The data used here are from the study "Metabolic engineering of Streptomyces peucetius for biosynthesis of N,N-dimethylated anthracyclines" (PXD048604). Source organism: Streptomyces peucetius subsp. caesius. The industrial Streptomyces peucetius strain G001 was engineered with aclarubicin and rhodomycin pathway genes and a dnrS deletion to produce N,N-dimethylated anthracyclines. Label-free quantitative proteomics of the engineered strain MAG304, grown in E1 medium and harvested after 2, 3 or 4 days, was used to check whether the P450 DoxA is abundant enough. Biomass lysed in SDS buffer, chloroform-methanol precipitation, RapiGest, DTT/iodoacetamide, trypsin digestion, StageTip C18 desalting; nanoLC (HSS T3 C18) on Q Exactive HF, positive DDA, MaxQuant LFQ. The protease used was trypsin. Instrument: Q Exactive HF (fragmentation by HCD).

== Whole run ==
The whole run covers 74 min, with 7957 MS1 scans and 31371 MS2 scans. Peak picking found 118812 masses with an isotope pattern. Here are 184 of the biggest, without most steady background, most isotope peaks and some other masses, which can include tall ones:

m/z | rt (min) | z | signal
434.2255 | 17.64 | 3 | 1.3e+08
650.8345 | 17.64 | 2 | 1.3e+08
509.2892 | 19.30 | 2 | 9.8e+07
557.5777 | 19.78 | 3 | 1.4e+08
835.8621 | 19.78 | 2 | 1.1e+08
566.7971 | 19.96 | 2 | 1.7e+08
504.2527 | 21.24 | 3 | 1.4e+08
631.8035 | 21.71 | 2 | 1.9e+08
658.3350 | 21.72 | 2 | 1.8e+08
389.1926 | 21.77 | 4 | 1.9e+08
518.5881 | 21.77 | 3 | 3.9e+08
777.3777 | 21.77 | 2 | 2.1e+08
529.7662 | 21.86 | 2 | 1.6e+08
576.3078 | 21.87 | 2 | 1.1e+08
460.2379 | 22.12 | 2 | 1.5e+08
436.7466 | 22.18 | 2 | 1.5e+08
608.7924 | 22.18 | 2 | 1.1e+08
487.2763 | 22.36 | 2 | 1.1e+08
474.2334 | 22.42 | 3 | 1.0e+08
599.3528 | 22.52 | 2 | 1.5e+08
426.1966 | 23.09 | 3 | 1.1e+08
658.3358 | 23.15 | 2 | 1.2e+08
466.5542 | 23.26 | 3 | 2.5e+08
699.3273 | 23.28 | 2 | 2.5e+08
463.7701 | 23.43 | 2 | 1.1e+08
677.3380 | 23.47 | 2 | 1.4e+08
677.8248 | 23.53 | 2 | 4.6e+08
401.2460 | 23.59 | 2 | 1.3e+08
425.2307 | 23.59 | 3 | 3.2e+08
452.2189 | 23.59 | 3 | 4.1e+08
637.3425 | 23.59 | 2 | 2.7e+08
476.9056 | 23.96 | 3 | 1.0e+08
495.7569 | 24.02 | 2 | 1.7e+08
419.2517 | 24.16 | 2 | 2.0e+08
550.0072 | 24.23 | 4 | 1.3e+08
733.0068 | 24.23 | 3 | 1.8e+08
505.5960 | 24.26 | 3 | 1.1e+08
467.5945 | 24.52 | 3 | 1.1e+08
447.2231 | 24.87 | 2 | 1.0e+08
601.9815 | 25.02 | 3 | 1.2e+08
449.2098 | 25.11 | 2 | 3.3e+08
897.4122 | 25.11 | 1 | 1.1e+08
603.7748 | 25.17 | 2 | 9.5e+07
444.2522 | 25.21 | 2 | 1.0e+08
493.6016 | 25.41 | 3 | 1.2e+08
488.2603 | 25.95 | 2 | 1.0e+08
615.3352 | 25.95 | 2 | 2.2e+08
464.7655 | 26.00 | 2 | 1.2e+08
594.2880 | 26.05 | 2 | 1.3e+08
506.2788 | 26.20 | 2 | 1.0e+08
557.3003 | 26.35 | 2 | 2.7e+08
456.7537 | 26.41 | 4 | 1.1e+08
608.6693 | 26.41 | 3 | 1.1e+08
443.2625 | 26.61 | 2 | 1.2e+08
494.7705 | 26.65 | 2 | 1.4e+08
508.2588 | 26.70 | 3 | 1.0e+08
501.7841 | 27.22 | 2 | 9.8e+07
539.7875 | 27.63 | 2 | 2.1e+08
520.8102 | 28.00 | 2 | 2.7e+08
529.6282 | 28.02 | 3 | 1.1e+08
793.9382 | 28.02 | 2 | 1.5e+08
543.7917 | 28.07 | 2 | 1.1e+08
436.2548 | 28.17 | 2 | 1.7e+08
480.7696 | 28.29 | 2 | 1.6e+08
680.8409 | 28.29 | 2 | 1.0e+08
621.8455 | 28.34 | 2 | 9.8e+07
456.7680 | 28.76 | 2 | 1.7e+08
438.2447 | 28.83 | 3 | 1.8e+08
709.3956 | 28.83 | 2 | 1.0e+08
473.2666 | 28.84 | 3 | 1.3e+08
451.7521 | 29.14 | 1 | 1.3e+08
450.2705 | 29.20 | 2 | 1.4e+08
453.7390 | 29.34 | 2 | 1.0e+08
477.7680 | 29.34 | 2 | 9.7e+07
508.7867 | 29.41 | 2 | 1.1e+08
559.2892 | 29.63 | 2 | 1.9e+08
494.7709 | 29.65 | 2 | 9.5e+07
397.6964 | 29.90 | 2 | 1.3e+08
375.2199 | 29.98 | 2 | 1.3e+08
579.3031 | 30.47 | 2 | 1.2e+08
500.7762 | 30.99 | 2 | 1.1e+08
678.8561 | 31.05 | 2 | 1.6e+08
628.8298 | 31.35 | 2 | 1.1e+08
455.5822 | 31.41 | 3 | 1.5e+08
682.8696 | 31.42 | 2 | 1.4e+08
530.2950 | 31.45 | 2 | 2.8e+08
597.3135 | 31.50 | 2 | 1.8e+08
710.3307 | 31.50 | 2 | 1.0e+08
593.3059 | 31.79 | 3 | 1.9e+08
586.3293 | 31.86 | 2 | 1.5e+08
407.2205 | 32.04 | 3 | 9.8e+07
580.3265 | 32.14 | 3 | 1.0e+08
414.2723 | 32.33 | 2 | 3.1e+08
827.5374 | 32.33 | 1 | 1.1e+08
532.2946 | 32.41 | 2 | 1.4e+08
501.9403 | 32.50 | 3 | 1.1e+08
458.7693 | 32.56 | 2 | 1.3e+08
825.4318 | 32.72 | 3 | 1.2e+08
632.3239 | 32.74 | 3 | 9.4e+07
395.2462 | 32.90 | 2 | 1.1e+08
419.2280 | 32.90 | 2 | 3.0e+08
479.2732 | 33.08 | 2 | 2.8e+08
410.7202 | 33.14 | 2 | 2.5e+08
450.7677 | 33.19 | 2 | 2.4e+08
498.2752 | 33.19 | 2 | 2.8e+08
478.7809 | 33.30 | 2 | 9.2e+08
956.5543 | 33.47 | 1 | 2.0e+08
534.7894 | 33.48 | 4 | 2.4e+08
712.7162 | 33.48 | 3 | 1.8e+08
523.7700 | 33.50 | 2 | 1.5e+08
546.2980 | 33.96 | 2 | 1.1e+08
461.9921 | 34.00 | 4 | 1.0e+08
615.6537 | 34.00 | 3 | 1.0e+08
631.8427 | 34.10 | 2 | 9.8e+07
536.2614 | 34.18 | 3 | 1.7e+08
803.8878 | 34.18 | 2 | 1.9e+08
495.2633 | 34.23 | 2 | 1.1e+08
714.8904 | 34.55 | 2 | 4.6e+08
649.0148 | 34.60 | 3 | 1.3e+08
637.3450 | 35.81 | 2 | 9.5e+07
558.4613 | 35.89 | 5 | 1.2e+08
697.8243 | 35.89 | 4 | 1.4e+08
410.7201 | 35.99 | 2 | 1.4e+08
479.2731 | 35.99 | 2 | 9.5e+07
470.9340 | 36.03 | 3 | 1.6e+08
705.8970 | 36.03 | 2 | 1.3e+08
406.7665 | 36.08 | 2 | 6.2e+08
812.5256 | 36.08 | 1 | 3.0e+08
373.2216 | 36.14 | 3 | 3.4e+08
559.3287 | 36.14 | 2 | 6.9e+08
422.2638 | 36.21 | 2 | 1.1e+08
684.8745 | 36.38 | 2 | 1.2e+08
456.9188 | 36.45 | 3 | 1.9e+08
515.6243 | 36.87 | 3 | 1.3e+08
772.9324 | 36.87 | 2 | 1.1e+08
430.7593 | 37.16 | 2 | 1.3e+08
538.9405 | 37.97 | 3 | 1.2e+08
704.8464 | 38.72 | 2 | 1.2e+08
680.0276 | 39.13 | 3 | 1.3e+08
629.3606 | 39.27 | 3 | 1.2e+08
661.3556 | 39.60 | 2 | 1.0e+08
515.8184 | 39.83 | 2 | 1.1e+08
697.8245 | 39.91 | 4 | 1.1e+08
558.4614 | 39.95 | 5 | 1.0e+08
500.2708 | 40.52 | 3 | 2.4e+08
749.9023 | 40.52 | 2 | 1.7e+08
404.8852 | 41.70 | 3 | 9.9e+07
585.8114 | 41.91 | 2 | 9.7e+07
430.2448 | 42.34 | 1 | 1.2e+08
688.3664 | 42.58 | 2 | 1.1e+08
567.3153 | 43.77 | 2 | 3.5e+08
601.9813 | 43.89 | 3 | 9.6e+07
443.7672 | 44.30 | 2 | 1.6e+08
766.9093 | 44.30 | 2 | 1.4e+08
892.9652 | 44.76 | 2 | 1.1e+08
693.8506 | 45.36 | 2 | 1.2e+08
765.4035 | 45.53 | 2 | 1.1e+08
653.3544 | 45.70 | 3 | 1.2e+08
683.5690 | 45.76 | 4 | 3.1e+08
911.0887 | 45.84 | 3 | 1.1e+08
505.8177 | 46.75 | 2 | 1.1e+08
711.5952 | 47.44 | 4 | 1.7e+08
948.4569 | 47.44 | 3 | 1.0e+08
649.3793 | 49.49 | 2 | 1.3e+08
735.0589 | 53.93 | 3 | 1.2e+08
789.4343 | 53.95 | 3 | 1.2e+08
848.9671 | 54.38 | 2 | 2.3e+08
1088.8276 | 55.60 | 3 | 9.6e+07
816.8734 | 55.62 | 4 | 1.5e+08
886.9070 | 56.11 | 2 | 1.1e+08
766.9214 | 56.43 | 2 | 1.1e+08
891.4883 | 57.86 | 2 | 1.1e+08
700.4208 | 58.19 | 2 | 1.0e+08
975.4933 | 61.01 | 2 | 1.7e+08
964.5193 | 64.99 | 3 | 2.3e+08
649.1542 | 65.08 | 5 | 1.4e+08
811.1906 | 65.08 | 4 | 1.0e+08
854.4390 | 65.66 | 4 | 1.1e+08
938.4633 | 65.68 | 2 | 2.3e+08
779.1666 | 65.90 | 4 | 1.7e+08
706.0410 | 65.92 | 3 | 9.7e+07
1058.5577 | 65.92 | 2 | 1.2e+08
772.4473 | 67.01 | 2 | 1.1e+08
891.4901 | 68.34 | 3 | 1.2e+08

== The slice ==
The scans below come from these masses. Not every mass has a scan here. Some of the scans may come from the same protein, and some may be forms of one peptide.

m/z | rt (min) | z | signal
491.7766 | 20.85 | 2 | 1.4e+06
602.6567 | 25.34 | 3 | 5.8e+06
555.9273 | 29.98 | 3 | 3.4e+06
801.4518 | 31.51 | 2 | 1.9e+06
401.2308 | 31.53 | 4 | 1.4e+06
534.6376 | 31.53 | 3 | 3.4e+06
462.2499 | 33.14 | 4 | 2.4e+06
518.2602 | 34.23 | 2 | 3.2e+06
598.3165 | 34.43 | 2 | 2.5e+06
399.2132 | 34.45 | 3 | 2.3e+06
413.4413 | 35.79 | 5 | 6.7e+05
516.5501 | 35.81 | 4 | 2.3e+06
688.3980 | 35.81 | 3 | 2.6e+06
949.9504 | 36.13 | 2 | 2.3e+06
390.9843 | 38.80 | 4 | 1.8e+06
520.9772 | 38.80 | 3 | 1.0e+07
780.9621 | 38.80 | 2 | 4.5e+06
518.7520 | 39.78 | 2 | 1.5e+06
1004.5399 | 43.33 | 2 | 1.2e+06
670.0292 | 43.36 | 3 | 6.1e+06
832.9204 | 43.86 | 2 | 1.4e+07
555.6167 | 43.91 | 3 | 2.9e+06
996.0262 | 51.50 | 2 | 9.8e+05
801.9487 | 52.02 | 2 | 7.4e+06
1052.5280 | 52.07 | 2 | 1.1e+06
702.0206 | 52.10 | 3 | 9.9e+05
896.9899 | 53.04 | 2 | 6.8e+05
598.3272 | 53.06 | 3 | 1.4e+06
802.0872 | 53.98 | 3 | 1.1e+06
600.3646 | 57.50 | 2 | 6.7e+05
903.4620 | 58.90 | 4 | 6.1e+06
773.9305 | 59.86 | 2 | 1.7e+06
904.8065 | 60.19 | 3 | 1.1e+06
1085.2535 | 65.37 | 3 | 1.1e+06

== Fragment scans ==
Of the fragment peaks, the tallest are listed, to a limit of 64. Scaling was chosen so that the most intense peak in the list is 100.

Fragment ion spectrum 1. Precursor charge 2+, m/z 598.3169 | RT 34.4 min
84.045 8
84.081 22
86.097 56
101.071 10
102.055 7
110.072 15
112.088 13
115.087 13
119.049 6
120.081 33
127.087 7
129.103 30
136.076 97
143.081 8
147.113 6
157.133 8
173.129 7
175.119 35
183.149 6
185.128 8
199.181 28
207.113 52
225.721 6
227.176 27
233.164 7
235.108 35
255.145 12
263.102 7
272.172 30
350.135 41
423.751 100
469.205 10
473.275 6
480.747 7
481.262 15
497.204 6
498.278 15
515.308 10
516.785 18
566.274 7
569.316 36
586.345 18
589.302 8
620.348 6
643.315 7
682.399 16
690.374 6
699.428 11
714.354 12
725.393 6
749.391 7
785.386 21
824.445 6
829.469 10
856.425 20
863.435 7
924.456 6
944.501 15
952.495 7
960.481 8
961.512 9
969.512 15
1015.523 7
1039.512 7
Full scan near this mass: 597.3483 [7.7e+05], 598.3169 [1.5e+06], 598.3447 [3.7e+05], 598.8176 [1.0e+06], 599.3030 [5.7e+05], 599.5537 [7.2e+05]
Assignment: YADFLASRPR
Confidence in the match: very high, 99%
Other candidates: none
Protein: allantoinase (allB, A0ABY6ILE4)
Peaks accounted for: 86.097 (immonium L/I) | 112.088 (immonium R-NH3) | 120.081 (immonium F) | 136.076 (immonium Y) | 157.133 (int(LA-CO)) | 175.119 (y1) | 185.128 (int(LA)) | 207.113 (a2) | 235.108 (b2) | 255.145 (y2-NH3) | 263.102 (int(DF)) | 272.172 (y2) | 350.135 (b3) | 423.751 (y7++) | 481.262 (y8++) | 497.204 (b4) | 498.278 (y4-NH3) | 515.308 (y4) | 516.785 (y9++) | 569.316 (y5-NH3) | 586.345 (y5) | 589.302 (prec-H2O++) | 682.399 (y6-NH3) | 699.428 (y6) | 829.469 (y7-NH3) | 924.456 (b8) | 944.501 (y8-NH3) | 961.512 (y8) | 1015.523 (y9-NH3)

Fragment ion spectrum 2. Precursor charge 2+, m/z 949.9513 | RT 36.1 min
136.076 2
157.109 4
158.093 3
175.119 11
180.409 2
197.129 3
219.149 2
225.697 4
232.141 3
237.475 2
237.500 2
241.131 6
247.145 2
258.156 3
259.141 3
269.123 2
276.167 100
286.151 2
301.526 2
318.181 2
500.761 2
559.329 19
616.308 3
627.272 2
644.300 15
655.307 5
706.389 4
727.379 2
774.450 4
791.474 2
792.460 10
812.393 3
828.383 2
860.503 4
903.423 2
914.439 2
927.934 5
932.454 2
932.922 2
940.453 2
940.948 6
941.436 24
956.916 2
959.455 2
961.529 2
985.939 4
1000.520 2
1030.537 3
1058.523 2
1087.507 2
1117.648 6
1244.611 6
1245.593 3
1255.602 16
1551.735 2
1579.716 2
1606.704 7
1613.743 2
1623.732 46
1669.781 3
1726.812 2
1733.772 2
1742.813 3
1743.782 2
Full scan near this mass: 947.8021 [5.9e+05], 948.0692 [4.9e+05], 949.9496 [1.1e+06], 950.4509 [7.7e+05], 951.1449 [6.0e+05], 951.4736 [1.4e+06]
Assignment: REAGTEPAFVGEYTDTR
Confidence in the match: very high, 99%
Other candidates: none
Peaks accounted for: 136.076 (immonium Y) | 157.109 (y1-H2O) | 158.093 (y1-NH3) | 175.119 (y1) | 219.149 (int(FV-CO)) | 247.145 (int(FV)) | 258.156 (a2) | 259.141 (y2-NH3) | 269.123 (b2-NH3) | 276.167 (y2) | 286.151 (b2) | 318.181 (int(AFV)) | 616.308 (a6) | 627.272 (b6-NH3) | 644.300 (b6) | 655.307 (y5) | 812.393 (b8) | 940.453 (y8) | 940.948 (prec-H2O++) | 941.436 (prec-NH3++) | 959.455 (b9) | 1030.537 (a10) | 1058.523 (b10) | 1087.507 (y9) | 1244.611 (b12) | 1255.602 (y11) | 1606.704 (b15-NH3) | 1613.743 (y15) | 1623.732 (b15) | 1742.813 (y16)

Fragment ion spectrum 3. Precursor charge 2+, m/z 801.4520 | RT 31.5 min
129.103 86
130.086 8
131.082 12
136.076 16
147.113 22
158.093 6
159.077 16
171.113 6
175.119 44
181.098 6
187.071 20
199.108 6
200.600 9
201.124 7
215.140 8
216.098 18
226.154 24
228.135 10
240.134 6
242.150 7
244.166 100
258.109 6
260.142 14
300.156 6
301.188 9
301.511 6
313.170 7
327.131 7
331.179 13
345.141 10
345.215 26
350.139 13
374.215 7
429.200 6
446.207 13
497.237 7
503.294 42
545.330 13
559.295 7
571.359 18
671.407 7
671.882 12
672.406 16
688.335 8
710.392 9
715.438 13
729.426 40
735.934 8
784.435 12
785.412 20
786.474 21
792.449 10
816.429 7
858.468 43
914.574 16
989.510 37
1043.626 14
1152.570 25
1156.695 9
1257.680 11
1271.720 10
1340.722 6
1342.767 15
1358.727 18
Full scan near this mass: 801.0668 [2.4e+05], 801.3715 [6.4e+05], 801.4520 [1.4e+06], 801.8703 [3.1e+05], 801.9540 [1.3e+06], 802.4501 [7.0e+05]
Assignment: MKADLEKAGITVTPK
Confidence in the match: very high, 99%
Other candidates: none
Peaks accounted for: 129.103 (y1-H2O) | 130.086 (y1-NH3) | 147.113 (y1) | 226.154 (y2-H2O) | 242.150 (int(AGI)) | 244.166 (y2) | 260.142 (b2) | 300.156 (int(ADL)) | 313.170 (b3-H2O) | 331.179 (b3) | 345.215 (y3) | 429.200 (int(ADLE)) | 446.207 (b4) | 545.330 (y5) | 559.295 (b5) | 671.882 (y13++) | 688.335 (b6) | 715.438 (y7) | 735.934 (y14++) | 786.474 (y8) | 792.449 (prec-H2O++) | 816.429 (b7) | 914.574 (y9) | 1043.626 (y10) | 1156.695 (y11) | 1257.680 (b12) | 1271.720 (y12) | 1340.722 (b13-H2O) | 1342.767 (y13) | 1358.727 (b13)

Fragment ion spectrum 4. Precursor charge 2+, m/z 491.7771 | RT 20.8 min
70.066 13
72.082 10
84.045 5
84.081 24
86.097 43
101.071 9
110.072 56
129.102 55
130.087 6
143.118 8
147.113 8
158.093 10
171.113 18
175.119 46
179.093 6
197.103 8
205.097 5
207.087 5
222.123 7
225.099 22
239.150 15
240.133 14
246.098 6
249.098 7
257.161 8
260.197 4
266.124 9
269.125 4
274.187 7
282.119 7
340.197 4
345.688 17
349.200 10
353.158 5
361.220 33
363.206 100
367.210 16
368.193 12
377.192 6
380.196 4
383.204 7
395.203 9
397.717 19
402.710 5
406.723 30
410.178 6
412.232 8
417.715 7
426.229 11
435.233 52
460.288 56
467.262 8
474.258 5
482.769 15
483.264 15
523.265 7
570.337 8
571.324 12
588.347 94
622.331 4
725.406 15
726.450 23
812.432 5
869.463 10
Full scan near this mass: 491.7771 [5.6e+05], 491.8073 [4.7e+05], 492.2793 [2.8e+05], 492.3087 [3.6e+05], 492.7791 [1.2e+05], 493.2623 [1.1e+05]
Assignment: LGSHQVSVR
Confidence in the match: very high, 99%
Other candidates: none
Protein: Large ribosomal subunit protein bL9 (rplI, A0ABY6IBA9)
Peaks accounted for: 72.082 (immonium V) | 84.045 (immonium Q-NH3) | 86.097 (immonium L/I) | 101.071 (immonium Q) | 110.072 (immonium H) | 143.118 (a2) | 158.093 (y1-NH3) | 171.113 (b2) | 175.119 (y1) | 197.103 (int(SH-CO)) | 207.087 (int(SH-H2O)) | 225.099 (int(SH)) | 240.133 (b3-H2O) | 257.161 (y2-NH3) | 266.124 (int(HQ)) | 274.187 (y2) | 282.119 (int(GSH)) | 353.158 (int(SHQ)) | 361.220 (y3) | 363.206 (y6++) | 367.210 (a4) | 377.192 (b4-H2O) | 395.203 (b4) | 397.717 (y7-H2O++) | 406.723 (y7++) | 410.178 (int(GSHQ)) | 426.229 (y8-H2O++) | 435.233 (y8++) | 460.288 (y4) | 482.769 (prec-H2O++) | 483.264 (prec-NH3++) | 523.265 (b5) | 570.337 (y5-H2O) | 571.324 (y5-NH3) | 588.347 (y5) | 622.331 (b6) | 725.406 (y6) | 812.432 (y7) | 869.463 (y8)

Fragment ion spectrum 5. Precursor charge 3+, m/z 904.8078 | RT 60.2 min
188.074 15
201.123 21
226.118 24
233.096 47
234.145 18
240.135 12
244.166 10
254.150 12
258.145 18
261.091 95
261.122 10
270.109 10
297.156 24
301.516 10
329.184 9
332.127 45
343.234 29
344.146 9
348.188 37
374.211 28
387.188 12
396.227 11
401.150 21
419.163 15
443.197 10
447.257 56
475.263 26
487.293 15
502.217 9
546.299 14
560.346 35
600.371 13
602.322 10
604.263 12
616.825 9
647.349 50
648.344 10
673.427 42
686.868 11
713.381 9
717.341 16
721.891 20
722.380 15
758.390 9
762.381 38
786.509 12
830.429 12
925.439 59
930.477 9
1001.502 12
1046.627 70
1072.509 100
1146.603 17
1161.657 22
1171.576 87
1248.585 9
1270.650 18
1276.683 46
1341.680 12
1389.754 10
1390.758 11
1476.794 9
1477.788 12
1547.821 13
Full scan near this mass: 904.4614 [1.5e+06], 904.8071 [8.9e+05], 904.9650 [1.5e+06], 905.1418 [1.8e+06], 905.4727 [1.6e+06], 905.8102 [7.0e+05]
Assignment: ISGIADFKVTNPGAAVVFYDTATAQR
Confidence in the match: very high, 99%
Other candidates: none
Peaks accounted for: 201.123 (b2) | 226.118 (int(PGA)) | 240.135 (b3-H2O) | 258.145 (b3) | 297.156 (int(PGAA)) | 329.184 (int(SGIA)) | 374.211 (y3) | 396.227 (int(PGAAV)) | 475.263 (y4) | 546.299 (y5) | 647.349 (y6) | 713.381 (b15-NH3++) | 721.891 (b15++) | 762.381 (y7) | 925.439 (y8) | 1072.509 (y9) | 1146.603 (b11) | 1171.576 (y10) | 1270.650 (y11) | 1341.680 (y12)
Further peaks fit a co-eluting peptide: MEASLDDPYILIVNSK (2+, m/z 904.47): 234.145 (y2) | 261.091 (b2) | 332.127 (b3) | 348.188 (y3) | 419.163 (b4) | 447.257 (y4) | 673.427 (y6) | 786.509 (y7) | 1046.627 (y9) | 1161.657 (y10) | 1248.585 (b11) | 1276.683 (y11) | 1476.794 (y13)

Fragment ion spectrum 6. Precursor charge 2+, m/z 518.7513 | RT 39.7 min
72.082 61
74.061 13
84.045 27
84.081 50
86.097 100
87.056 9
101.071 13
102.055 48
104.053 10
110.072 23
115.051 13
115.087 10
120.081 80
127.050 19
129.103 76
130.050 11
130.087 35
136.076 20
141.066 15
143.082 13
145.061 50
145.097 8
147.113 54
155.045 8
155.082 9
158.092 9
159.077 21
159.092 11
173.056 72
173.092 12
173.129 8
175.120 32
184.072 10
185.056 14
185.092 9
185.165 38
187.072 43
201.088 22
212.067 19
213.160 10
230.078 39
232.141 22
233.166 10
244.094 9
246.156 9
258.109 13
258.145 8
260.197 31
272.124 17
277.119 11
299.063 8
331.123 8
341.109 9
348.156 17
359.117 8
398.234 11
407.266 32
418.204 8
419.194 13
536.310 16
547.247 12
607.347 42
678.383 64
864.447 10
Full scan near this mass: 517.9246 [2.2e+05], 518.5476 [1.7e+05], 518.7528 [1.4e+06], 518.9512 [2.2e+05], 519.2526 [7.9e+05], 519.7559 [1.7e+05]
Assignment: N[Deamidated]GGEAAEFLK
Confidence in the match: very high, 98%
Other candidates: none
Peaks accounted for: 84.045 (immonium E-H2O) | 84.081 (immonium K-NH3) | 86.097 (immonium L/I) | 87.056 (int(GG-CO)) | 102.055 (immonium E) | 115.051 (int(GG)) | 115.087 (int(AA-CO)) | 120.081 (immonium F) | 129.103 (y1-H2O) | 130.087 (y1-NH3) | 143.082 (int(AA)) | 145.061 (a2) | 147.113 (y1) | 155.045 (b2-H2O) | 159.077 (int(GE-CO)) | 173.056 (b2) | 173.092 (int(EA-CO)) | 187.072 (int(GE)) | 201.088 (int(EA)) | 212.067 (b3-H2O) | 230.078 (b3) | 244.094 (int(GGE)) | 258.109 (int(GEA)) | 260.197 (y2) | 272.124 (int(EAA)) | 277.119 (int(EF)) | 331.123 (a4) | 341.109 (b4-H2O) | 348.156 (int(AEF)) | 359.117 (b4) | 407.266 (y3) | 419.194 (int(AAEF)) | 536.310 (y4) | 607.347 (y5) | 678.383 (y6) | 864.447 (y8)

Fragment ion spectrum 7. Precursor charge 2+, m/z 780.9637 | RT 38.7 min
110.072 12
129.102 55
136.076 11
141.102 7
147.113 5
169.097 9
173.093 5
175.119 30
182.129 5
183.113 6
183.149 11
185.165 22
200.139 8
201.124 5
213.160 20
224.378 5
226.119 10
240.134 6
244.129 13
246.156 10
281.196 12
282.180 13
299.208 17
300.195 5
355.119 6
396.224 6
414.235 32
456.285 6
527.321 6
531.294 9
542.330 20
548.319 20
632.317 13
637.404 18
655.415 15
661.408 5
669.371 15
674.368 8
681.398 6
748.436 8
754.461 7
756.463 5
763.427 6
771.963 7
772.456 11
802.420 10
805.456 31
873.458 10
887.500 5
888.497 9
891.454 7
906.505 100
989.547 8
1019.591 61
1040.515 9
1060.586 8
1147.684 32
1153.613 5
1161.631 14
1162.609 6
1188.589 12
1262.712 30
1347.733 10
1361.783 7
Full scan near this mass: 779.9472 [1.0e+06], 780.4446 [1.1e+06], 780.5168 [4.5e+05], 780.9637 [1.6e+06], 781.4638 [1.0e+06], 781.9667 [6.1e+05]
Assignment: KAVDKITGSLPLYR
Confidence in the match: very high, 99%
Other candidates: none
Peaks accounted for: 136.076 (immonium Y) | 175.119 (y1) | 182.129 (b2-H2O) | 183.113 (b2-NH3) | 200.139 (b2) | 201.124 (int(SL)) | 244.129 (int(DK)) | 281.196 (b3-H2O) | 282.180 (b3-NH3) | 299.208 (b3) | 396.224 (b4-H2O) | 414.235 (b4) | 456.285 (int(VDKI)) | 531.294 (y4-NH3) | 542.330 (b5) | 548.319 (y4) | 637.404 (b6-H2O) | 655.415 (b6) | 661.408 (y5) | 681.398 (y12++) | 748.436 (y6) | 756.463 (b7) | 805.456 (y7) | 888.497 (y8-H2O) | 906.505 (y8) | 1019.591 (y9) | 1147.684 (y10) | 1262.712 (y11) | 1361.783 (y12)
Further peaks fit a co-eluting peptide: QEDPSMAGLPVC[Carbamidomethyl]TR (2+, m/z 780.86): 632.317 (y5) | 802.420 (y7) | 873.458 (y8) | 1188.589 (y11)

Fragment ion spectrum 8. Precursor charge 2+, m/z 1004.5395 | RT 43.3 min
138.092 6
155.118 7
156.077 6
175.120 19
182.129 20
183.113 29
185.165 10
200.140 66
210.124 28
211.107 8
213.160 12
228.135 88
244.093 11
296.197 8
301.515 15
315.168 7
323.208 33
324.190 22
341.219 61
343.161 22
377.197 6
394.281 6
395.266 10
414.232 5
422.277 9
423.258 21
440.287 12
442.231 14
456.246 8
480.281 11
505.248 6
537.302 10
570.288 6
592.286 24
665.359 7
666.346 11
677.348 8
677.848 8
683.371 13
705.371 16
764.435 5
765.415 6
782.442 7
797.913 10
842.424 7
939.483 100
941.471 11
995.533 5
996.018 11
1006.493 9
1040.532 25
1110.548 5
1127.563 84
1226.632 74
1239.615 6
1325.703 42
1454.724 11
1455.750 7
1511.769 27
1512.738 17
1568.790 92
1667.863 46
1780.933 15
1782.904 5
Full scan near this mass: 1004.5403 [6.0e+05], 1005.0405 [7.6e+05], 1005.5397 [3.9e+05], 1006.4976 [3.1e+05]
Assignment: QVIVGGEVVSTPHLSQAMR
Confidence in the match: very high, 99%
Other candidates: none
Peaks accounted for: 175.120 (y1) | 185.165 (int(VI-CO)) | 200.140 (a2) | 210.124 (b2-H2O) | 211.107 (b2-NH3) | 213.160 (int(VI)) | 228.135 (b2) | 244.093 (int(GGE)) | 323.208 (b3-H2O) | 324.190 (b3-NH3) | 341.219 (b3) | 343.161 (int(VGGE)) | 377.197 (y3) | 422.277 (b4-H2O) | 423.258 (b4-NH3) | 440.287 (b4) | 480.281 (b5-NH3) | 537.302 (b6-NH3) | 592.286 (y5) | 665.359 (b7-H2O) | 666.346 (b7-NH3) | 683.371 (b7) | 705.371 (y6) | 764.435 (b8-H2O) | 765.415 (b8-NH3) | 782.442 (b8) | 842.424 (y7) | 939.483 (y8) | 995.533 (prec-H2O++) | 996.018 (prec-NH3++) | 1040.532 (y9) | 1110.548 (y10-NH3) | 1127.563 (y10) | 1226.632 (y11) | 1325.703 (y12) | 1511.769 (y14) | 1568.790 (y15) | 1667.863 (y16) | 1780.933 (y17)

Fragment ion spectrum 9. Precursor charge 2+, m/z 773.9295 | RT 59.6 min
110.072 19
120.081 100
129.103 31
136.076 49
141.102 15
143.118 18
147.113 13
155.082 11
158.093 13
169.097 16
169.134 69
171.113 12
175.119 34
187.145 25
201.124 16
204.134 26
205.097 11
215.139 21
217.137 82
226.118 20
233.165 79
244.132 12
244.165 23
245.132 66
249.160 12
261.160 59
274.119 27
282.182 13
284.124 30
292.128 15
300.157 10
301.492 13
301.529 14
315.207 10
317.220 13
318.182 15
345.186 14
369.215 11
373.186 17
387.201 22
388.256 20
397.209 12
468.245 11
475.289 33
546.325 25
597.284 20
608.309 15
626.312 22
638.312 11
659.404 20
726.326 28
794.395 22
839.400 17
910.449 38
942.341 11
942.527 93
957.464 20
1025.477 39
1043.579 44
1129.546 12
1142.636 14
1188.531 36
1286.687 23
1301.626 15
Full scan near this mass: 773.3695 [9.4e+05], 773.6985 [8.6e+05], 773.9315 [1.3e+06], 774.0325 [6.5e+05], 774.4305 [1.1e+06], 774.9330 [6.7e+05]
Assignment: none found

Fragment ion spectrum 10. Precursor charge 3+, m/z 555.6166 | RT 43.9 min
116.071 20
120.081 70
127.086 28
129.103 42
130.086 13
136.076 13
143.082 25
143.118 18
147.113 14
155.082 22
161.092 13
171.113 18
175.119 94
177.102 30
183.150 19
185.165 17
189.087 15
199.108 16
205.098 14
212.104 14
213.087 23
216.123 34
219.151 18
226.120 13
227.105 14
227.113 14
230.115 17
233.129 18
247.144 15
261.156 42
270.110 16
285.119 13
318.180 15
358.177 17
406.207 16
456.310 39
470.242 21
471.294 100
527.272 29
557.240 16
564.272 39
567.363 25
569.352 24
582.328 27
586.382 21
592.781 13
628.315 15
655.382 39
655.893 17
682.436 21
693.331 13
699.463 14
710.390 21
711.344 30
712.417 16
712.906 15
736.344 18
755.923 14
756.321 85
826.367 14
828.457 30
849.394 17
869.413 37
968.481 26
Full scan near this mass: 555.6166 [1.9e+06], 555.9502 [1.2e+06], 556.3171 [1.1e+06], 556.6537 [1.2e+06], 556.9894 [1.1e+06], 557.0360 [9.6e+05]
Assignment: SGASVLVAGPDFGTGSSR
Confidence in the match: high, 85%
Other candidates: STGPYSMITQQPLGGK [very low, 10%]
Another sequence also explains some of the peaks.
Peaks accounted for (best match): 120.081 (immonium F) | 175.119 (y1) | 285.119 (b4-H2O) | 406.207 (y4) | 564.272 (y6) | 693.331 (y7-H2O) | 711.344 (y7) | 826.367 (y8)
Further peaks fit a co-eluting peptide: SRNPEGDIVLAALRR (3+, m/z 556.32): 586.382 (y5) | 699.463 (y6) | 869.413 (b8) | 968.481 (b9)

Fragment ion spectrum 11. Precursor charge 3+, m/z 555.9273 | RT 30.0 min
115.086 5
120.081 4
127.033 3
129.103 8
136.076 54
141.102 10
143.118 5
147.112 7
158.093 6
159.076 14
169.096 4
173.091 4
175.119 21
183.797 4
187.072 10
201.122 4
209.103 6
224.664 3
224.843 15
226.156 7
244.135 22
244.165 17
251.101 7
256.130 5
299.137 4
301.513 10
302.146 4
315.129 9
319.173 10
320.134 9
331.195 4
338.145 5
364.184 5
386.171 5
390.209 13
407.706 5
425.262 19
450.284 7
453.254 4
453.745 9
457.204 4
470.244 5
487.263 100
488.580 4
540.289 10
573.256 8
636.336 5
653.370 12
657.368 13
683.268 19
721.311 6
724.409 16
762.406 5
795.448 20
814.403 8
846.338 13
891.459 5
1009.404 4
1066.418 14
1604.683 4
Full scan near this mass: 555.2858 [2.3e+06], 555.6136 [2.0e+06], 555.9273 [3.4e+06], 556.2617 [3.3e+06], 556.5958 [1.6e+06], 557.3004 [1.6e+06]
Assignment: GTH[Carbamidomethyl]SGADYYGIPASGR
Confidence in the match: low, 45%
Other candidates: [Carbamidomethyl]-GTHSGADYYGIPASGR [very low, 15%]; GTHSGAD[Carbamidomethyl]YYGIPASGR [very low, 10%]; something unlisted [very low, 30%]
The peaks do not settle the modification site.
Peaks accounted for (best match): 136.076 (immonium Y) | 141.102 (int(PA-CO)) | 158.093 (y1-NH3) | 159.076 (b2) | 169.096 (int(PA)) | 175.119 (y1) | 187.072 (int(AD)) | 244.135 (y5++) | 256.130 (int(PAS)) | 302.146 (y3-NH3) | 319.173 (y3) | 390.209 (y4) | 487.263 (y5) | 657.368 (y7) | 683.268 (b7) | 846.338 (b8) | 1009.404 (b9) | 1066.418 (b10)

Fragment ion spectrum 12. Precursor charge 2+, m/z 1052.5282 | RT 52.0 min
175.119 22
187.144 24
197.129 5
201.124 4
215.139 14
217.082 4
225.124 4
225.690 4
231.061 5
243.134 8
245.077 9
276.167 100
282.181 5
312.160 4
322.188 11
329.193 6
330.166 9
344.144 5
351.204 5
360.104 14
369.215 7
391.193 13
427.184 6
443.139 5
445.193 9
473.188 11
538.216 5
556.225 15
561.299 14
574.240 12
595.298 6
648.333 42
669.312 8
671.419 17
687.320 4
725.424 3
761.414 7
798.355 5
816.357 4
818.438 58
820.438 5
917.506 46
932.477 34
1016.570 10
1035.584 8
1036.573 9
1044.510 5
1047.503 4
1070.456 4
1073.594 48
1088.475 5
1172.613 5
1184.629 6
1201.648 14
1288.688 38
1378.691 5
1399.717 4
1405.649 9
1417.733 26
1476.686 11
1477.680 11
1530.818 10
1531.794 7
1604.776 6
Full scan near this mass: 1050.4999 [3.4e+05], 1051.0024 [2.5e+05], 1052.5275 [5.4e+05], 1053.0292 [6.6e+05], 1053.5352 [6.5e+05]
Assignment: TLDDELESQGVVGISGIDTR
Confidence in the match: very high, 99%
Other candidates: none
Peaks accounted for: 175.119 (y1) | 187.144 (a2) | 197.129 (b2-H2O) | 201.124 (int(IS)) | 215.139 (b2) | 217.082 (int(ES)) | 225.124 (int(EL-H2O)) | 231.061 (int(DD)) | 243.134 (int(EL)) | 245.077 (int(DE)) | 276.167 (y2) | 330.166 (b3) | 344.144 (int(LDD)) | 360.104 (int(DDE)) | 391.193 (y3) | 427.184 (b4-H2O) | 445.193 (b4) | 473.188 (int(LDDE)) | 556.225 (b5-H2O) | 561.299 (y5) | 574.240 (b5) | 648.333 (y6) | 669.312 (b6-H2O) | 687.320 (b6) | 761.414 (y7) | 798.355 (b7-H2O) | 816.357 (b7) | 818.438 (y8) | 917.506 (y9) | 1016.570 (y10) | 1070.456 (b10-H2O) | 1073.594 (y11) | 1088.475 (b10) | 1184.629 (y12-NH3) | 1201.648 (y12) | 1288.688 (y13) | 1399.717 (y14-H2O) | 1417.733 (y14) | 1530.818 (y15)

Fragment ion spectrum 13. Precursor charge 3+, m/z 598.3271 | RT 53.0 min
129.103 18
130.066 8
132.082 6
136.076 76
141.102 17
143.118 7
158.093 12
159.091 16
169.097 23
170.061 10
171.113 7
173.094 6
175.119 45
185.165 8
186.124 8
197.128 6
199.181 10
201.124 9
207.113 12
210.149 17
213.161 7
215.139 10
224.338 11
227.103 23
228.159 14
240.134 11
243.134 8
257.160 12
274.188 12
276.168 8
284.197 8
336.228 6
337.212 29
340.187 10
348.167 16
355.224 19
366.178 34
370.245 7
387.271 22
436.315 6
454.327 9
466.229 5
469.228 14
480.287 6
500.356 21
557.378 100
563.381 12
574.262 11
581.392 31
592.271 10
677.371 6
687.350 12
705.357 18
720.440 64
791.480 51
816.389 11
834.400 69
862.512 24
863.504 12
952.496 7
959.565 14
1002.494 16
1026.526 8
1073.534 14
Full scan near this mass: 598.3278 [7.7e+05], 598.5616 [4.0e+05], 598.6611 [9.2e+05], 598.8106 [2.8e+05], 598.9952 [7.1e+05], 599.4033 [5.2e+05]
Assignment: EVHPELEPAAYGLLVR
Confidence in the match: very high, 99%
Other candidates: none
Peaks accounted for: 136.076 (immonium Y) | 141.102 (int(PA-CO)) | 143.118 (int(GL-CO)) | 158.093 (y1-NH3) | 169.097 (int(PA)) | 171.113 (int(GL)) | 175.119 (y1) | 185.165 (int(LV-CO)) | 201.124 (a2) | 213.161 (int(LV)) | 215.139 (int(EL-CO)) | 227.103 (int(PE)) | 240.134 (int(PAA)) | 243.134 (int(EL)) | 257.160 (y2-NH3) | 274.188 (y2) | 284.197 (int(GLL)) | 340.187 (int(PEL)) | 348.167 (b3-H2O) | 366.178 (b3) | 370.245 (y3-NH3) | 387.271 (y3) | 466.229 (b8++) | 469.228 (int(PELE)) | 480.287 (y9++) | 500.356 (y4) | 557.378 (y5) | 574.262 (b5-H2O) | 592.271 (b5) | 687.350 (b6-H2O) | 705.357 (b6) | 720.440 (y6) | 791.480 (y7) | 816.389 (b7-H2O) | 834.400 (b7) | 862.512 (y8) | 959.565 (y9) | 1002.494 (b9) | 1073.534 (b10)

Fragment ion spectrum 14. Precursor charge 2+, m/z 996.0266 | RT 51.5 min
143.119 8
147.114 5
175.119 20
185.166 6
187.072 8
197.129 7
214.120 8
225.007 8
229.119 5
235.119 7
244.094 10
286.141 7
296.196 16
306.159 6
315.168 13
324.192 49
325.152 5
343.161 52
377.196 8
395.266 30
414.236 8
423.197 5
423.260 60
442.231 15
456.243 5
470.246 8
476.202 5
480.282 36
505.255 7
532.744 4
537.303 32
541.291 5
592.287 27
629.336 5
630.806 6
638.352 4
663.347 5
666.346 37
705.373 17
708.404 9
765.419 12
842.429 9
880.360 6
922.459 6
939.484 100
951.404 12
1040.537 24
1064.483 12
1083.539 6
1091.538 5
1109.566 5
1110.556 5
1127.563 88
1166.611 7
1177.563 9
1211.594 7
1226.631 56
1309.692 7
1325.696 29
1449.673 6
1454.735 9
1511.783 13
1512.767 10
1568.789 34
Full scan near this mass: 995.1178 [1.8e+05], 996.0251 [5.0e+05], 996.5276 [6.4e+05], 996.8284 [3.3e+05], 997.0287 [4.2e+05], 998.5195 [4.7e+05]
Against scan 8, the neutral mass is about 17.03 Da lighter. Shared peaks include that scan's y6, y7, y8, y9, y10, y11, y12 and y15. Shifted by that mass: scan 8's b3 to 324.192, b4 to 423.260, b7 to 666.346, b8 to 765.419.
Assignment: [Gln->pyro-Glu]-QVIVGGEVVSTPHLSQAMR
Confidence in the match: very high, 99%
Other candidates: none
Peaks accounted for: 175.119 (y1) | 187.072 (int(GE)) | 214.120 (int(VGG)) | 229.119 (int(EV)) | 235.119 (int(PH)) | 244.094 (int(GGE)) | 286.141 (int(GEV)) | 296.196 (a3) | 306.159 (y2) | 324.192 (b3) | 343.161 (int(VGGE)) | 377.196 (y3) | 395.266 (a4) | 423.197 (int(STPH)) | 423.260 (b4) | 480.282 (b5) | 505.255 (y4) | 537.303 (b6) | 592.287 (y5) | 638.352 (a7) | 666.346 (b7) | 705.373 (y6) | 765.419 (b8) | 842.429 (y7) | 922.459 (y8-NH3) | 939.484 (y8) | 1040.537 (y9) | 1127.563 (y10) | 1226.631 (y11) | 1325.696 (y12) | 1454.735 (y13) | 1568.789 (y15)

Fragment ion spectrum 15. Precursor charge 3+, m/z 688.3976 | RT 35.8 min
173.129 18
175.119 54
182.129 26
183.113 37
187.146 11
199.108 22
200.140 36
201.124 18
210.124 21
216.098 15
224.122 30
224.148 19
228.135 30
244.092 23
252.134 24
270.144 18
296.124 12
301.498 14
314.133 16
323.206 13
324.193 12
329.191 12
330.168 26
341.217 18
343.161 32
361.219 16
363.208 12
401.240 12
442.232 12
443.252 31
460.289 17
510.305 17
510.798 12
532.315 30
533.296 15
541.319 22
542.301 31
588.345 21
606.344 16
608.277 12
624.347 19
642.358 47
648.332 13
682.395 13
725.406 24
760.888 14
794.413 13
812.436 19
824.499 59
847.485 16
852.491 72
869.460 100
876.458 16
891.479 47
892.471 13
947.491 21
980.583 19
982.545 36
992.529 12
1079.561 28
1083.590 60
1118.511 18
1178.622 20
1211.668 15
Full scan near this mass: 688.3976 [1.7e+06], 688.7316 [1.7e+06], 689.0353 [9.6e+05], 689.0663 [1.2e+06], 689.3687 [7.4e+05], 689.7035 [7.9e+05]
Relative to scan 4, the neutral mass is about 1080.63 Da heavier. The peaks in common include scan 4's y1, y3, y4, y5, y6, y6++, y7 and y8.
Assignment: RVELGSPIKTLGSHQVSVR
Confidence in the match: very high, 99%
Other candidates: none
Protein: Large ribosomal subunit protein bL9 (rplI, A0ABY6IBA9)
Peaks accounted for: 175.119 (y1) | 200.140 (int(QV-CO)) | 228.135 (int(QV)) | 361.219 (y3) | 363.208 (y6++) | 460.289 (y4) | 532.315 (b10-H2O++) | 533.296 (y10-H2O++) | 541.319 (b10++) | 542.301 (y10++) | 588.345 (y5) | 606.344 (y11++) | 624.347 (b6-H2O) | 642.358 (b6) | 682.395 (prec-H2O+++) | 725.406 (y6) | 812.436 (y7) | 824.499 (a8) | 852.491 (b8) | 869.460 (y8) | 980.583 (b9) | 982.545 (y9) | 1083.590 (y10) | 1211.668 (y11)

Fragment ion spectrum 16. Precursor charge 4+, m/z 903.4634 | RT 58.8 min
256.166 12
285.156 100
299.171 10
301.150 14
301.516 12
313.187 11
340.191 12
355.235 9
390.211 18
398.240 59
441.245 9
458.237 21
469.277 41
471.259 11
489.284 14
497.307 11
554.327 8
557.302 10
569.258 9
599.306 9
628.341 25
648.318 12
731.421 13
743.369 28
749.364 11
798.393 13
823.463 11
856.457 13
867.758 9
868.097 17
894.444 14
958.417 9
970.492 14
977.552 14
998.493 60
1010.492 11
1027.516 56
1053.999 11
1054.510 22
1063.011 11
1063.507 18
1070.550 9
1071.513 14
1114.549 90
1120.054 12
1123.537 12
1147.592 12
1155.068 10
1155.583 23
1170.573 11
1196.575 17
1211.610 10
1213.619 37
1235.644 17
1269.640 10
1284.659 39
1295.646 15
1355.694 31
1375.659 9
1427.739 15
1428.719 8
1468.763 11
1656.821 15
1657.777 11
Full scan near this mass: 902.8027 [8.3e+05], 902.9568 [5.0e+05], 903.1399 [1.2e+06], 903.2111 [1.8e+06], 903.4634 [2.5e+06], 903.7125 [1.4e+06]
Assignment: unidentified

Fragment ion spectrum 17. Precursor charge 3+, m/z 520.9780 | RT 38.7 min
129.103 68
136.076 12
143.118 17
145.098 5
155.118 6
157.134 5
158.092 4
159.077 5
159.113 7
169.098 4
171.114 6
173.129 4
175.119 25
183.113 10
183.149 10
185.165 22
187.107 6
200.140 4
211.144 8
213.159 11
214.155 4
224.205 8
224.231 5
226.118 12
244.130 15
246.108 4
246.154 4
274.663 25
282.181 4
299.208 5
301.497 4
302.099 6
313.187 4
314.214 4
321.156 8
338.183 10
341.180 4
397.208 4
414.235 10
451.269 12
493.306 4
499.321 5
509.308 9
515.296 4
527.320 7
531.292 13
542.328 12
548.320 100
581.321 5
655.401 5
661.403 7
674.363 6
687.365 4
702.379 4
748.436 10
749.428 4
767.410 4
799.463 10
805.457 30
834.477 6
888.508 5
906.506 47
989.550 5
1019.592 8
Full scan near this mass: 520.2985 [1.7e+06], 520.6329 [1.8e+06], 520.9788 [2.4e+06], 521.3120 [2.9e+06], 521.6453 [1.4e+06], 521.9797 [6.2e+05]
Same neutral mass as scan 7, in a different charge state and at about the same time. The peaks in common include that scan's b5, y1, y4, y5, y6, y7, y8 and y9.
Assignment: KAVDKITGSLPLYR
Confidence in the match: very high, 99%
Other candidates: none
Peaks accounted for: 136.076 (immonium Y) | 143.118 (int(AV-CO)) | 158.092 (y1-NH3) | 159.077 (int(TG)) | 171.114 (int(AV)) | 175.119 (y1) | 183.113 (b2-NH3) | 183.149 (int(LP-CO)) | 200.140 (b2) | 211.144 (int(LP)) | 244.130 (int(DK)) | 246.108 (int(TGS)) | 274.663 (y4++) | 282.181 (b3-NH3) | 299.208 (b3) | 321.156 (y2-NH3) | 338.183 (y2) | 397.208 (b4-NH3) | 414.235 (b4) | 451.269 (y3) | 515.296 (prec-NH3+++) | 531.292 (y4-NH3) | 542.328 (b5) | 548.320 (y4) | 661.403 (y5) | 748.436 (y6) | 805.457 (y7) | 906.506 (y8) | 1019.592 (y9)

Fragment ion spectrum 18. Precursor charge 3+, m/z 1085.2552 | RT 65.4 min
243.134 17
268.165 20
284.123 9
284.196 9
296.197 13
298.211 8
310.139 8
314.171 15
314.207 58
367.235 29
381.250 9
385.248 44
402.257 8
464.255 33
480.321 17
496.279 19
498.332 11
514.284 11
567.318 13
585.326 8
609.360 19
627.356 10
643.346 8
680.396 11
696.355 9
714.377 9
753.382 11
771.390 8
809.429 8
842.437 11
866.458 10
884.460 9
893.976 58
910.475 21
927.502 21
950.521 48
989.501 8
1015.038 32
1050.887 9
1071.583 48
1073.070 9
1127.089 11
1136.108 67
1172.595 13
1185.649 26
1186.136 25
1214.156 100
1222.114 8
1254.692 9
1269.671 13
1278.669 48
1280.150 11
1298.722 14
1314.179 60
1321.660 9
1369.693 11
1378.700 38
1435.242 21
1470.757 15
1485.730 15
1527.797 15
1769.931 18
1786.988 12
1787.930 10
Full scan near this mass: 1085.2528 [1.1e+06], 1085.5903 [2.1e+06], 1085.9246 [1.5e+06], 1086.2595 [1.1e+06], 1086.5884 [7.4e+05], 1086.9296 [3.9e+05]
Assignment: TVLALEAEGVELEIPAATSVYAVPLGEEARR
Confidence in the match: high, 90%
Other candidates: none
Peaks accounted for: 243.134 (int(LE)) | 268.165 (int(AVP)) | 284.196 (int(VLA)) | 296.197 (b3-H2O) | 298.211 (int(LAL)) | 314.171 (int(ALE)) | 314.207 (b3) | 367.235 (b4-H2O) | 381.250 (int(AVPL)) | 385.248 (b4) | 402.257 (y3) | 464.255 (y8++) | 480.321 (b5-H2O) | 498.332 (b5) | 609.360 (b6-H2O) | 680.396 (b7-H2O) | 809.429 (b8-H2O) | 866.458 (b9-H2O) | 884.460 (b9) | 893.976 (y17++) | 910.475 (y8-NH3) | 927.502 (y8) | 950.521 (y18++) | 1015.038 (y19++) | 1071.583 (y20++) | 1127.089 (y21-H2O++) | 1136.108 (y21++) | 1185.649 (y22++) | 1214.156 (y23++) | 1269.671 (y24-H2O++) | 1278.669 (y24++) | 1314.179 (y25++) | 1369.693 (y26-H2O++) | 1378.700 (y26++) | 1435.242 (y27++) | 1470.757 (y28++) | 1769.931 (y17-NH3)

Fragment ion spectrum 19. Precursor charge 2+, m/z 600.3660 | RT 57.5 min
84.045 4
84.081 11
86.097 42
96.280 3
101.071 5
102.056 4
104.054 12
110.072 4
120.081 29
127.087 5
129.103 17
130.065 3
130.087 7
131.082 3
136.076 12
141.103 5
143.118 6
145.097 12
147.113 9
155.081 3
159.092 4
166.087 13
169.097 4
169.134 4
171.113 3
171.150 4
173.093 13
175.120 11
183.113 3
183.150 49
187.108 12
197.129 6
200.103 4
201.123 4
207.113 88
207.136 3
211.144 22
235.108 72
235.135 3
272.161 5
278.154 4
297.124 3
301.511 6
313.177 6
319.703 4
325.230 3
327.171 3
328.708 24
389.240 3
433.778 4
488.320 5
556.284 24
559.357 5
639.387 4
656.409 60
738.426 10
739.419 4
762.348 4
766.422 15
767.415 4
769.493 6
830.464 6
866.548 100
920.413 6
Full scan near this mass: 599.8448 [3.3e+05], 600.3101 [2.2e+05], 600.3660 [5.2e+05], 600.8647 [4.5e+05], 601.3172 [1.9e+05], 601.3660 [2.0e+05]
Assignment: SFVPLPATVLR
Confidence in the match: high, 90%
Other candidates: none
Peaks accounted for: 86.097 (immonium L/I) | 120.081 (immonium F) | 141.103 (int(PA-CO)) | 145.097 (int(AT-CO)) | 155.081 (int(AT-H2O)) | 169.097 (int(PA)) | 169.134 (int(VP-CO)) | 173.093 (int(AT)) | 175.120 (y1) | 183.113 (int(TV-H2O)) | 183.150 (int(PL-CO)) | 197.129 (int(VP)) | 201.123 (int(TV)) | 207.113 (a2) | 211.144 (int(PL)) | 235.108 (b2) | 272.161 (int(ATV)) | 319.703 (y6-H2O++) | 328.708 (y6++) | 433.778 (y8++) | 488.320 (y4) | 559.357 (y5) | 639.387 (y6-NH3) | 656.409 (y6) | 769.493 (y7) | 866.548 (y8)

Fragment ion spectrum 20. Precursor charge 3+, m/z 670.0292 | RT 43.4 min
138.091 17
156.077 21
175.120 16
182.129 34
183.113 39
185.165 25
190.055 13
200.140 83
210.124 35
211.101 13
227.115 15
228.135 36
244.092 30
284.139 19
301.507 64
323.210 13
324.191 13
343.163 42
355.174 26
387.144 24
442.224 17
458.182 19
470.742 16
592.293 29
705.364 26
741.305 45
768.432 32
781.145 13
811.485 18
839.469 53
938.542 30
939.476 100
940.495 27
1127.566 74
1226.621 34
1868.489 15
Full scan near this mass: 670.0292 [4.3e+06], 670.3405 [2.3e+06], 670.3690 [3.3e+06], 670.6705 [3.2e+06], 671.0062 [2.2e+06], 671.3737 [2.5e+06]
The same neutral mass as scan 8, at another charge and at about the same time. Shared peaks include that scan's b2, y1, y5, y6, y8, y10 and y11.
Assignment: QVIVGGEVVSTPHLSQAMR
Confidence in the match: high, 90%
Other candidates: none
Peaks accounted for: 175.120 (y1) | 200.140 (a2) | 210.124 (b2-H2O) | 228.135 (b2) | 244.092 (int(GGE)) | 323.210 (b3-H2O) | 324.191 (b3-NH3) | 343.163 (int(VGGE)) | 592.293 (y5) | 705.364 (y6) | 939.476 (y8) | 940.495 (y18++) | 1127.566 (y10) | 1226.621 (y11)
Further peaks fit a co-eluting peptide: LLRDQAAAVTASAPWAC[Carbamidomethyl]AH (3+, m/z 670.34): 156.077 (y1) | 227.115 (y2) | 387.144 (y3) | 458.182 (y4) | 768.432 (b7) | 839.469 (b8) | 938.542 (b9)

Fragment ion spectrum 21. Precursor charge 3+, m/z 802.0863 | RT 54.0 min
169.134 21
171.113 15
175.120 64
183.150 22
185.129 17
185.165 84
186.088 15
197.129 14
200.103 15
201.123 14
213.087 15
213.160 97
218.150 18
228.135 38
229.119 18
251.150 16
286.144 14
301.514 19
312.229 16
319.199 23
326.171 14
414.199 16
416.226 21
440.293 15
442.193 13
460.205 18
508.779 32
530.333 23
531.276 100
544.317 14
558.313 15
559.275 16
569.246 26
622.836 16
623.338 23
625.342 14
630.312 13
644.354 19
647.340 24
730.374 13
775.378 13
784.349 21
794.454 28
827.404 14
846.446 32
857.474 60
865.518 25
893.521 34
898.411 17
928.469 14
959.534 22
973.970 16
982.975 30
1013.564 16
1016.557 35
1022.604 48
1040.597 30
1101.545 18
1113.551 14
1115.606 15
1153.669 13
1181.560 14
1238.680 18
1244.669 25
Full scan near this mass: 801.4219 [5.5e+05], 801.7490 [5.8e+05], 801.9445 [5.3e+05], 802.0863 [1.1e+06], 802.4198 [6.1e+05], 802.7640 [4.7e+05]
Assignment: unknown

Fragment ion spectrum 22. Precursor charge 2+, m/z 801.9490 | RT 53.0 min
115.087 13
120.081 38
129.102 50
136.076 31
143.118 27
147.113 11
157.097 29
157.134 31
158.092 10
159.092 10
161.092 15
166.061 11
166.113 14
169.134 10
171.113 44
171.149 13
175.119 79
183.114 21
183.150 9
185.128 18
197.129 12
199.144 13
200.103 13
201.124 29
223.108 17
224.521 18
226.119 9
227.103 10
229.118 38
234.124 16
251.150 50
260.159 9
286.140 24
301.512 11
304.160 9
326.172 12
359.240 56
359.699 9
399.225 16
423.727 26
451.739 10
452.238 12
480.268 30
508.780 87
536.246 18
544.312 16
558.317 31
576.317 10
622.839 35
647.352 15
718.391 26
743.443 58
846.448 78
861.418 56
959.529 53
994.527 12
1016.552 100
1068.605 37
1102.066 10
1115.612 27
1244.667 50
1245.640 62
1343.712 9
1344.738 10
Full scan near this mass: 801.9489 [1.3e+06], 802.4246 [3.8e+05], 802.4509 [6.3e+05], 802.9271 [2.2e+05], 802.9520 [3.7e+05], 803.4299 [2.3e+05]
Assignment: LHPEVAAQLGVEVVAA
Confidence in the match: very high, 99%
Other candidates: none
Protein: Large ribosomal subunit protein bL9 (rplI, A0ABY6IBA9)
Peaks accounted for: 161.092 (y2) | 251.150 (b2) | 260.159 (y3) | 286.140 (int(GVE)) | 326.172 (int(PEV)) | 399.225 (int(LGVE)) | 423.727 (b8++) | 480.268 (b9++) | 508.780 (b10++) | 558.317 (b11++) | 576.317 (b5) | 622.839 (b12++) | 647.352 (b6) | 718.391 (b7) | 846.448 (b8) | 959.529 (b9) | 1016.552 (b10) | 1115.612 (b11) | 1244.667 (b12) | 1343.712 (b13)

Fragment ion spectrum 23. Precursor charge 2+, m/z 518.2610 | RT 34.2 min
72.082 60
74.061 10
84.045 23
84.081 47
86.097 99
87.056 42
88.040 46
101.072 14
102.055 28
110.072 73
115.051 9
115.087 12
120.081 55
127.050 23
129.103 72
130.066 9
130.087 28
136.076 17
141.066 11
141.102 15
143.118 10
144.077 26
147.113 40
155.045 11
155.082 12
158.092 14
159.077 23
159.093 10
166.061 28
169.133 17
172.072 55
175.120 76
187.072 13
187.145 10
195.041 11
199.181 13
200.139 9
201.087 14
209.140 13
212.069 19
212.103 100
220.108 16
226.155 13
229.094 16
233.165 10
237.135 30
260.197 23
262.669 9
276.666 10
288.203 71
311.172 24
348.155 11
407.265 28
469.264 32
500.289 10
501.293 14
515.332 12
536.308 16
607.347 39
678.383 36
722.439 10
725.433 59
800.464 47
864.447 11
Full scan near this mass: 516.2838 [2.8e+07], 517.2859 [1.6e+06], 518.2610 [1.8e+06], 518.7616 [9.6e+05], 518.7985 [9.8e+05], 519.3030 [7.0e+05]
Relative to scan 6, this peptide measures about 0.98 Da lighter. Shared peaks include scan 6's y1, y2, y3, y4, y5, y6 and y8. Moved by the same mass: scan 6's b2 to 172.072, b3 to 229.094.
Assignment: NGGEAAEFLK
Confidence in the match: very high, 99%
Other candidates: none
Peaks accounted for: 84.045 (immonium E-H2O) | 84.081 (immonium K-NH3) | 86.097 (immonium L/I) | 87.056 (a1) | 102.055 (immonium E) | 120.081 (immonium F) | 129.103 (y1-H2O) | 130.087 (y1-NH3) | 144.077 (a2) | 147.113 (y1) | 155.045 (b2-NH3) | 172.072 (b2) | 212.069 (b3-NH3) | 229.094 (b3) | 260.197 (y2) | 348.155 (int(AEF)) | 407.265 (y3) | 536.308 (y4) | 607.347 (y5) | 678.383 (y6) | 864.447 (y8)

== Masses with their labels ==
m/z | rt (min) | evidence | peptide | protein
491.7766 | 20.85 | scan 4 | LGSHQVSVR | rplI
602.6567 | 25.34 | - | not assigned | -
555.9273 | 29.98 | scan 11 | GTH[Carbamidomethyl]SGADYYGIPASGR (only a guess) | -
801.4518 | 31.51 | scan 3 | MKADLEKAGITVTPK | -
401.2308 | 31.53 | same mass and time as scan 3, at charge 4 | MKADLEKAGITVTPK | -
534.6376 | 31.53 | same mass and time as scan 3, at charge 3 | MKADLEKAGITVTPK | -
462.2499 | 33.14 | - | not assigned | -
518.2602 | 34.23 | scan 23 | NGGEAAEFLK | -
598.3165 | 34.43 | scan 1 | YADFLASRPR | allB
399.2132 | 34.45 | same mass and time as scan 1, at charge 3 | YADFLASRPR | allB
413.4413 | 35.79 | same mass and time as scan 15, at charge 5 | RVELGSPIKTLGSHQVSVR | rplI
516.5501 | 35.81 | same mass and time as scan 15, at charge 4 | RVELGSPIKTLGSHQVSVR | rplI
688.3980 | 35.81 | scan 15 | RVELGSPIKTLGSHQVSVR | rplI
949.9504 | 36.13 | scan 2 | REAGTEPAFVGEYTDTR | -
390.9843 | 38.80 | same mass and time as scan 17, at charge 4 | KAVDKITGSLPLYR | -
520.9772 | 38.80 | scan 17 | KAVDKITGSLPLYR | -
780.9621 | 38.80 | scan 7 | KAVDKITGSLPLYR | -
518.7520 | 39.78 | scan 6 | N[Deamidated]GGEAAEFLK | -
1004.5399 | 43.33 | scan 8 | QVIVGGEVVSTPHLSQAMR | -
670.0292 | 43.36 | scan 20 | QVIVGGEVVSTPHLSQAMR | -
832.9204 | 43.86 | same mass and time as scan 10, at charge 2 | SGASVLVAGPDFGTGSSR | -
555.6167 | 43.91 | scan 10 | SGASVLVAGPDFGTGSSR | -
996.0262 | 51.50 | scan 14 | [Gln->pyro-Glu]-QVIVGGEVVSTPHLSQAMR | -
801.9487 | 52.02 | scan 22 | LHPEVAAQLGVEVVAA | rplI
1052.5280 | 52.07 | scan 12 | TLDDELESQGVVGISGIDTR | -
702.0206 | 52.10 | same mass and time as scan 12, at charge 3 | TLDDELESQGVVGISGIDTR | -
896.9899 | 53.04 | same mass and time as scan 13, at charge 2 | EVHPELEPAAYGLLVR | -
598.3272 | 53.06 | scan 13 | EVHPELEPAAYGLLVR | -
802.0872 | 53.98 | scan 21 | not assigned | -
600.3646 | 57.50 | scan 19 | SFVPLPATVLR | -
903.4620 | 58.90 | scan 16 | not assigned | -
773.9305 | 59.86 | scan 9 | not assigned | -
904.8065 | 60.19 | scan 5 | ISGIADFKVTNPGAAVVFYDTATAQR | -
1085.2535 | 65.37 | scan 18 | TVLALEAEGVELEIPAATSVYAVPLGEEARR | -

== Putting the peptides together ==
- Scans 4, 15 and 22: 3 peptides of Large ribosomal subunit protein bL9 (rplI, A0ABY6IBA9). These scans cover residues 114-148 of its 148 residues.